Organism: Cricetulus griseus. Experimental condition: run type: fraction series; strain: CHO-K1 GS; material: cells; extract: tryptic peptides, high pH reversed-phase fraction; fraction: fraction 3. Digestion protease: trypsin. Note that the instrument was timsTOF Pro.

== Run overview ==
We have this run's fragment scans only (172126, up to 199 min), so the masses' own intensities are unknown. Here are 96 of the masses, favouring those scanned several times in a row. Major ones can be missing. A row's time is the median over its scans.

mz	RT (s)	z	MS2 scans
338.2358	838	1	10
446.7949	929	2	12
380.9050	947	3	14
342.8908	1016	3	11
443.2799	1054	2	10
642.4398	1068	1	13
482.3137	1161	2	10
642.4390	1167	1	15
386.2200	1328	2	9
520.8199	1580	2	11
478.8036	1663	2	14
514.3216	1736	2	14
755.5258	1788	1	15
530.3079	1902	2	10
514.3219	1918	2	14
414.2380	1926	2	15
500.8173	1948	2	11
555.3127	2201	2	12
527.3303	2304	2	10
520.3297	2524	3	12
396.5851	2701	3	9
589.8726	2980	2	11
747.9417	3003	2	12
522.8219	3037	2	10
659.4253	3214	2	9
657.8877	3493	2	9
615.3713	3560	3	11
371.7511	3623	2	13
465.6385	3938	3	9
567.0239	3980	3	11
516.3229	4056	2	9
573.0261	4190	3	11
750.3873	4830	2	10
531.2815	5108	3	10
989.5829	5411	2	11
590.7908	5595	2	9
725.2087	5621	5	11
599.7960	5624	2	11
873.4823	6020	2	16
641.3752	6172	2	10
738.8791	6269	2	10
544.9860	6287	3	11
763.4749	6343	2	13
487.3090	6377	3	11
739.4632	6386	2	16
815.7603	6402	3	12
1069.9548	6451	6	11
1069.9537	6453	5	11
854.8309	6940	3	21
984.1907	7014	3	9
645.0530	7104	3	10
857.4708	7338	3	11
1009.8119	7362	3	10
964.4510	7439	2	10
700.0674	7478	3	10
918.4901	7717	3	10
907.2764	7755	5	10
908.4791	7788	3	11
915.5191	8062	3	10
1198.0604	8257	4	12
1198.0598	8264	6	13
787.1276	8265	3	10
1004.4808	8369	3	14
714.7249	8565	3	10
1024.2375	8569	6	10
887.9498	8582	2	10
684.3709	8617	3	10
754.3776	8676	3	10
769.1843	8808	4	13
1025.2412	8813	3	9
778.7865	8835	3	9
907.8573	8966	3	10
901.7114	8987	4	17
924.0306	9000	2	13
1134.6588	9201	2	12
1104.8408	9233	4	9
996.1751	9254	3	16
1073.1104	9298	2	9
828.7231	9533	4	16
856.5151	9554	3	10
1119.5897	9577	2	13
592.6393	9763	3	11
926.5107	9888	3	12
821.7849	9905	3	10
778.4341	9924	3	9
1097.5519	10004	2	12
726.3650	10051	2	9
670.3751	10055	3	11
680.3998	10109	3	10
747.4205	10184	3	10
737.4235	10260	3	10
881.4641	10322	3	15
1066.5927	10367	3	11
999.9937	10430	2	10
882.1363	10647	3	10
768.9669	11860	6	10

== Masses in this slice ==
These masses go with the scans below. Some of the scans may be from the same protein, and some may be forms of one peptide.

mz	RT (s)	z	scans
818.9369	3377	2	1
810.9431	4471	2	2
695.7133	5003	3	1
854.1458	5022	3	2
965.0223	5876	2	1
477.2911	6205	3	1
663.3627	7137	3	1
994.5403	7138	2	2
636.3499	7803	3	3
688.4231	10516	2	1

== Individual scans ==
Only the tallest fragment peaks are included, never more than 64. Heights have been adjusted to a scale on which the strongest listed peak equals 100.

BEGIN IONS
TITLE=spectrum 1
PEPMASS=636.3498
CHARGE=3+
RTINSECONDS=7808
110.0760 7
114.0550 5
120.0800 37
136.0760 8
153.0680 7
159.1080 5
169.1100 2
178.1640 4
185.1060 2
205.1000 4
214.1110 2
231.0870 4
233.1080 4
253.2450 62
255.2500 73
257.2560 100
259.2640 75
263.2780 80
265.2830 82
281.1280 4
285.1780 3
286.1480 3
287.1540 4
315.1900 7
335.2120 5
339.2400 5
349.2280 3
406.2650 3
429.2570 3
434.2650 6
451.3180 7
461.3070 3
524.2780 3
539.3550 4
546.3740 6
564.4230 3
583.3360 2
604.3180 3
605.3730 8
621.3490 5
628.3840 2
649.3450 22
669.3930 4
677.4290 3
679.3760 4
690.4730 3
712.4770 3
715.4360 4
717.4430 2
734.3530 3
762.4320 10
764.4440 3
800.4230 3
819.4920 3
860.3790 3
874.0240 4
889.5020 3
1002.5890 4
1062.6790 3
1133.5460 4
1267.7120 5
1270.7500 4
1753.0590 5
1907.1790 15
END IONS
Explained peaks: none made
Candidates: no reliable match

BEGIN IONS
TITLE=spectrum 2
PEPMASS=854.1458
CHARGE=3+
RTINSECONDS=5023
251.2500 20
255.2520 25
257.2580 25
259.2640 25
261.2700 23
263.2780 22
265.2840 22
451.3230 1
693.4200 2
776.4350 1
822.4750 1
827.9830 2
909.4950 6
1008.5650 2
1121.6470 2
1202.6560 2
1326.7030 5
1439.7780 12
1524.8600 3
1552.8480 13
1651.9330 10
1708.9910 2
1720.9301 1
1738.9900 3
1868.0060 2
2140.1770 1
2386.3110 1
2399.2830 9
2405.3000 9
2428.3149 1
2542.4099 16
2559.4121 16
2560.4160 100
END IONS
Explained peaks: 451.3230 y1 +K[TMTpro], 693.4200 y3 +NQ, 909.4950 y5 +SE, 1008.5650 y6 +V, 1121.6470 y7 +L, 1326.7030 b6, 1439.7780 b7 +L, 1651.9330 b9 +LV, 1868.0060 b11 +SE, 2560.4160 precursor
Candidates:
1. [TMTpro]-DK[TMTpro]EC[Carbamidomethyl]GQLLVSENQK[TMTpro], confident, 99%
From: PHD finger protein 6 (Phf6, G3HGI3)

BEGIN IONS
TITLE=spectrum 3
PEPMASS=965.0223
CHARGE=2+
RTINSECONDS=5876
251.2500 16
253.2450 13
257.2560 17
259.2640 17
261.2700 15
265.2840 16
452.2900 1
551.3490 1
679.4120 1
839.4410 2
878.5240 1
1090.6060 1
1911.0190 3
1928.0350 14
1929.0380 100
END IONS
Explained peaks: 878.5240 y5, 1090.6060 y7 +PD, 452.2900 b1 +[TMTpro]-F, 551.3490 b2 +V, 679.4120 b3 +Q, 839.4410 b4 +C[Carbamidomethyl], 1929.0380 precursor
Candidates:
1. [TMTpro]-FVQC[Carbamidomethyl]PDGELQK[TMTpro], fairly confident, 90%
From: RuvB-like helicase (Ruvbl2, A0A8C2ME14)

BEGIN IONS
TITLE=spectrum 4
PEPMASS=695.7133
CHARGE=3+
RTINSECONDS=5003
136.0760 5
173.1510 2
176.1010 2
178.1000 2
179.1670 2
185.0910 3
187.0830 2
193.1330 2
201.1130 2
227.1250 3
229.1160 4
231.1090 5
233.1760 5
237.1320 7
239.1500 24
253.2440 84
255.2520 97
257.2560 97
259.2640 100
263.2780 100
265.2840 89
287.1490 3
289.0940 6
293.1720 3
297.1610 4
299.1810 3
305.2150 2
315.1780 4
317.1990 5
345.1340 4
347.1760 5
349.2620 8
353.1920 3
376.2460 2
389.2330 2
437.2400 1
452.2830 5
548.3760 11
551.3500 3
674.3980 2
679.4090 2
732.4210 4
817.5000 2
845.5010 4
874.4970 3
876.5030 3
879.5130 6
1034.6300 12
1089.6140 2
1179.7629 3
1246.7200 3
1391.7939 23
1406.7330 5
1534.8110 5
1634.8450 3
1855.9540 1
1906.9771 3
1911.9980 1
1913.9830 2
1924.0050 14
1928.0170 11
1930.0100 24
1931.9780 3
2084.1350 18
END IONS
Against scan 3, the neutral mass is about 156.09 Da heavier. Shared peaks include scan 3's b1, b2 and b3. Moved by the same mass: scan 3's y5 to 1034.6300 (y6 here), y7 to 1246.7200 (y8 here).
Explained peaks: 1034.6300 y6, 1246.7200 y8 +PD, 1406.7330 y9 +C[Carbamidomethyl], 1534.8110 y10 +Q, 452.2830 b1 +[TMTpro]-F, 551.3500 b2 +V, 679.4090 b3 +Q, 305.2150 intact tag
Candidates:
1. [TMTpro]-FVQC[Carbamidomethyl]PDGELQK[TMTpro]R, fairly confident, 90%
From: RuvB-like helicase (Ruvbl2, A0A8C2ME14)

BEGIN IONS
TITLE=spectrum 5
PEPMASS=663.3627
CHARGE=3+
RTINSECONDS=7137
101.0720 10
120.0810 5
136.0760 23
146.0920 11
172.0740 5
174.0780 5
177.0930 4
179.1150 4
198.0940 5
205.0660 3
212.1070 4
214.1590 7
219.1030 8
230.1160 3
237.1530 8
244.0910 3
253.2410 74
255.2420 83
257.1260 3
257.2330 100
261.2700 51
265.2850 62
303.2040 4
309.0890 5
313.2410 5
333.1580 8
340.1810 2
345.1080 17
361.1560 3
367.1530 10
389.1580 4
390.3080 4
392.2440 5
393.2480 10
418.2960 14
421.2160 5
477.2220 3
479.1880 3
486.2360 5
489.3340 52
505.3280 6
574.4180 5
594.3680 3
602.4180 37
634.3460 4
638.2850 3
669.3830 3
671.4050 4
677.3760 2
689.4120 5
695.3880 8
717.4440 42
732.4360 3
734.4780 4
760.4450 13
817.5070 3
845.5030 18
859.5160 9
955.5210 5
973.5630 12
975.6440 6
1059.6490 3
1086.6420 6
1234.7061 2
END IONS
Explained peaks: 418.2960 b1 +[TMTpro]-L, 489.3340 b2 +A, 602.4180 b3 +I, 717.4440 b4 +D, 845.5030 b5 +Q, 973.5630 b6 +Q, 1086.6420 b7 +L, 574.4180 a3, 817.5070 a5, 101.0720 imm Q
Candidates:
1. [TMTpro]-LAIDQQLTQQQLNGN, confident, 99%
From: PHD finger protein 6 (Phf6, G3HGI3)
Apparently also in the isolation window: [TMTpro]-SLPSAVYC[Carbamidomethyl]IEDK[TMTpro] (3+), giving 505.3280 b2, 689.4120 b4, 695.3880 y3, 760.4450 b5, 859.5160 b6

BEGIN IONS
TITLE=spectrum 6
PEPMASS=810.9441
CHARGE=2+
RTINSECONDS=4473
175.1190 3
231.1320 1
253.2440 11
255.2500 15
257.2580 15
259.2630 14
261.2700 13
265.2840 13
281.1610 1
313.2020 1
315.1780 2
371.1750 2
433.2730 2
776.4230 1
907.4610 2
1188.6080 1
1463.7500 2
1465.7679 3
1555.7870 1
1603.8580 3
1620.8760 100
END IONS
Explained peaks: 175.1190 y1 +R, 1188.6080 y12, 433.2730 b1 +[TMTpro]-Q, 776.4230 b5, 907.4610 b6 +M, 1620.8760 precursor
Candidates:
1. [TMTpro]-QASQGMVGQLAAR, fairly confident, 90%
From: RuvB-like helicase (Ruvbl2, A0A8C2ME14)

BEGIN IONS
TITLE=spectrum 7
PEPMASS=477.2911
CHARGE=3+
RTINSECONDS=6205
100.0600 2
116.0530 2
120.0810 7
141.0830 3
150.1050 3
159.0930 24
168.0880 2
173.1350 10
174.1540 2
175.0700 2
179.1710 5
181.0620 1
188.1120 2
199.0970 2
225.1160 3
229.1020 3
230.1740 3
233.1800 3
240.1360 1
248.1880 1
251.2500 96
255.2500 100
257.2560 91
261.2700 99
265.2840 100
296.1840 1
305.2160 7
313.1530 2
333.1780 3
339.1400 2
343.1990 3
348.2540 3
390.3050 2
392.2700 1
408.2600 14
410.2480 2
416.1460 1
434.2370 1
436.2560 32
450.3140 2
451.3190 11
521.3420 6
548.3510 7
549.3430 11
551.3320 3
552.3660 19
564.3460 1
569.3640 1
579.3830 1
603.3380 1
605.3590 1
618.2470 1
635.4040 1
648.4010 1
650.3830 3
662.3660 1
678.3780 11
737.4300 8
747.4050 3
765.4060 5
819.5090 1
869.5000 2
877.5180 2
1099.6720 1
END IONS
Explained peaks: 451.3190 y1 +K[TMTpro], 552.3660 y2 +T, 436.2560 b1 +[TMTpro]-M, 549.3430 b2 +I, 678.3780 b3 +E, 765.4060 b4 +S, 747.4050 b4-H2O, 408.2600 a1, 521.3420 a2, 650.3830 a3, 305.2160 intact tag
Candidates:
1. [TMTpro]-MIESLTK[TMTpro], confident, 99%
From: RuvB-like helicase (Ruvbl2, A0A8C2ME14)

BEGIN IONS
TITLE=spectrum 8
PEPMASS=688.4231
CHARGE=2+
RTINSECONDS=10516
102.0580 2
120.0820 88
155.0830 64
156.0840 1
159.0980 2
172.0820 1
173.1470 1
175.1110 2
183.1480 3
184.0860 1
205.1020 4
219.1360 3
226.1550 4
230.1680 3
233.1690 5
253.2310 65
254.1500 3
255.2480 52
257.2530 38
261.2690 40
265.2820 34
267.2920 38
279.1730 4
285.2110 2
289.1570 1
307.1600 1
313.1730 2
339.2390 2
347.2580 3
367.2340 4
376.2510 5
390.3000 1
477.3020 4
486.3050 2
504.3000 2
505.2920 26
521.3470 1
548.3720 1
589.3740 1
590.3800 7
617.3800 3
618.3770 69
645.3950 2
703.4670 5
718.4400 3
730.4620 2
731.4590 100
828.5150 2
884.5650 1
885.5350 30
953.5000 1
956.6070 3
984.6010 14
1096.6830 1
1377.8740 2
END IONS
Explained peaks: 279.1730 y2 +FI, 645.3950 y6, 376.2510 b1 +[TMTpro]-A, 505.2920 b2 +E, 618.3770 b3 +I, 731.4590 b4 +I, 828.5150 b5 +P, 885.5350 b6 +G, 984.6010 b7 +V, 477.3020 a2, 590.3800 a3, 703.4670 a4, 956.6070 a7, 155.0830 int. PG, 254.1500 int. PGV, 367.2340 int. IPGV, 120.0820 imm F
Candidates:
1. [TMTpro]-AEIIPGVLFI, fairly confident, 90%
From: RuvB-like helicase (Ruvbl2, A0A8C2ME14)

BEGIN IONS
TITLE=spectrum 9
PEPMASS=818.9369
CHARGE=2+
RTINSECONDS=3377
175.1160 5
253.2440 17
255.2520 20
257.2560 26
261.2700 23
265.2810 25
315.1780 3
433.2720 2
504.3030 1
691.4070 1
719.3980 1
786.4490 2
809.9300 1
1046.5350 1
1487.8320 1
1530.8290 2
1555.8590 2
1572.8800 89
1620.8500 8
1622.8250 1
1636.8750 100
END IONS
Explained peaks: 175.1160 y1 +R, 1046.5350 y10, 433.2720 b1 +[TMTpro]-Q, 504.3030 b2 +A, 719.3980 b4 +SQ, 809.9300 precursor-H2O 2+, 1636.8750 precursor
Candidates:
1. [TMTpro]-QASQGM[Oxidation]VGQLAAR, fairly confident, 90%
From: RuvB-like helicase (Ruvbl2, A0A8C2ME14)

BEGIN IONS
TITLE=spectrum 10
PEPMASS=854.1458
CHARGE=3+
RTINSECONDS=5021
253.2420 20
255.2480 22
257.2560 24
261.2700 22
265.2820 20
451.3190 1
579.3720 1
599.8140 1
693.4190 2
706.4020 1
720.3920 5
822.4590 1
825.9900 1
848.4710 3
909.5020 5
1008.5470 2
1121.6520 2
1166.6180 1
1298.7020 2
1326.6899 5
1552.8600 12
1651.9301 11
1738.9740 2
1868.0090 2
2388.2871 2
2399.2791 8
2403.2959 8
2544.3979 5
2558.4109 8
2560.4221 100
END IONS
The same precursor as scan 2 and at about the same time. The peaks in common include scan 2's b6, b9, b11, y1, y3, y5, y6 and y7.
Explained peaks: 451.3190 y1 +K[TMTpro], 579.3720 y2 +Q, 693.4190 y3 +N, 822.4590 y4 +E, 909.5020 y5 +S, 1008.5470 y6 +V, 1121.6520 y7 +L, 599.8140 b5 2+, 1326.6899 b6 +Q, 720.3920 b7 2+ +L, 1552.8600 b8 +L, 1651.9301 b9 +V, 1738.9740 b10 +S, 1868.0090 b11 +E, 1298.7020 a6, 848.4710 precursor-NH3 3+, 2560.4221 precursor
Candidates:
1. [TMTpro]-DK[TMTpro]EC[Carbamidomethyl]GQLLVSENQK[TMTpro], confident, 99%
From: PHD finger protein 6 (Phf6, G3HGI3)

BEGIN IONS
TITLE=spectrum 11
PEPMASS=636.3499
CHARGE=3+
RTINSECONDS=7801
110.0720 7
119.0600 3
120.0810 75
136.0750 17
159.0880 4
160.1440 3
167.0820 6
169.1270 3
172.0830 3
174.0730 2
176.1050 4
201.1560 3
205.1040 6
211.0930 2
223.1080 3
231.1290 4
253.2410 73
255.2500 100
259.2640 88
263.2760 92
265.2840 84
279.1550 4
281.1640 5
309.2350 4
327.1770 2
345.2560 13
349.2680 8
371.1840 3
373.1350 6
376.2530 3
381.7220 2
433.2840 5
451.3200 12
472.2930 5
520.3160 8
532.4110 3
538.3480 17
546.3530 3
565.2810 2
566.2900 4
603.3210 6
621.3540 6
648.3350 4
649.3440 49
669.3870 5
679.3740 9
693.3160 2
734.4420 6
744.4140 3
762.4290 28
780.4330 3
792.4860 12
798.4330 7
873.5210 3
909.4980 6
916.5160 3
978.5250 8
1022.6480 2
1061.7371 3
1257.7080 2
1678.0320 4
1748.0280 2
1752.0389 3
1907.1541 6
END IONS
Explained peaks: 451.3200 y1 +K[TMTpro], 538.3480 y2 +S, 669.3870 y3 +M, 798.4330 y4 +E, 376.2530 b1 +[TMTpro]-A, 649.3440 b4 +GSE, 762.4290 b5 +I, 909.4980 b6 +F, 780.4330 y4-H2O, 744.4140 b5-H2O, 978.5250 b7-H2O, 621.3540 a4, 120.0810 imm F
Candidates:
1. [TMTpro]-AGSEIFSLEMSK[TMTpro], confident, 99%
From: RuvB-like helicase (Ruvbl2, A0A8C2ME14)

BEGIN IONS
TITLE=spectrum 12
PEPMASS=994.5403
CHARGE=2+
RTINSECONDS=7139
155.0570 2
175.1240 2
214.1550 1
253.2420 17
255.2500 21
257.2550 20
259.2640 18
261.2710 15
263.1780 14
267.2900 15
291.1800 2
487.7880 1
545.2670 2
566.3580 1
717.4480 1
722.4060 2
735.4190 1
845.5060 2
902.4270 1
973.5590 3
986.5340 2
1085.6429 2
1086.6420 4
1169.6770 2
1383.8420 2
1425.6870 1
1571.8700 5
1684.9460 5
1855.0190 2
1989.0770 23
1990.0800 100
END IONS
The same neutral mass as scan 5, at another charge and at about the same time. Recurring here: that scan's b4, b5, b6 and b7.
Explained peaks: 545.2670 y5, 902.4270 y8 +TQQ, 717.4480 b4, 845.5060 b5 +Q, 973.5590 b6 +Q, 1086.6420 b7 +L, 1571.8700 b11, 1684.9460 b12 +L, 1169.6770 b8-H2O
Candidates:
1. [TMTpro]-LAIDQQLTQQQLNGN, fairly confident, 90%
From: PHD finger protein 6 (Phf6, G3HGI3)

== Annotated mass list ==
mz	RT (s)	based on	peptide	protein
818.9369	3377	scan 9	[TMTpro]-QASQGM[Oxidation]VGQLAAR	Ruvbl2
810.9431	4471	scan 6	[TMTpro]-QASQGMVGQLAAR	Ruvbl2
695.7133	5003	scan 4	[TMTpro]-FVQC[Carbamidomethyl]PDGELQK[TMTpro]R	Ruvbl2
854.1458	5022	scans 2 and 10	[TMTpro]-DK[TMTpro]EC[Carbamidomethyl]GQLLVSENQK[TMTpro]	Phf6
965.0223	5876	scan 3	[TMTpro]-FVQC[Carbamidomethyl]PDGELQK[TMTpro]	Ruvbl2
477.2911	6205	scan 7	[TMTpro]-MIESLTK[TMTpro]	Ruvbl2
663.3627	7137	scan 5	[TMTpro]-LAIDQQLTQQQLNGN	Phf6
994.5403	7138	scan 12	[TMTpro]-LAIDQQLTQQQLNGN	Phf6
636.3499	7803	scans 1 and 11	[TMTpro]-AGSEIFSLEMSK[TMTpro]	Ruvbl2
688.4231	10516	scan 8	[TMTpro]-AEIIPGVLFI	Ruvbl2

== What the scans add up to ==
- Scans 2, 5, 10 and 12: 2 peptides of PHD finger protein 6 (Phf6, G3HGI3). These scans cover residues 25-38 and 350-364 of its 364 residues.
- Scans 3, 4, 6, 7, 8, 9 and 11: 6 peptides of RuvB-like helicase (Ruvbl2, A0A8C2ME14). These scans cover residues 32-44, 95-106, 169-175, 215-226 and 280-289 of its 486 residues.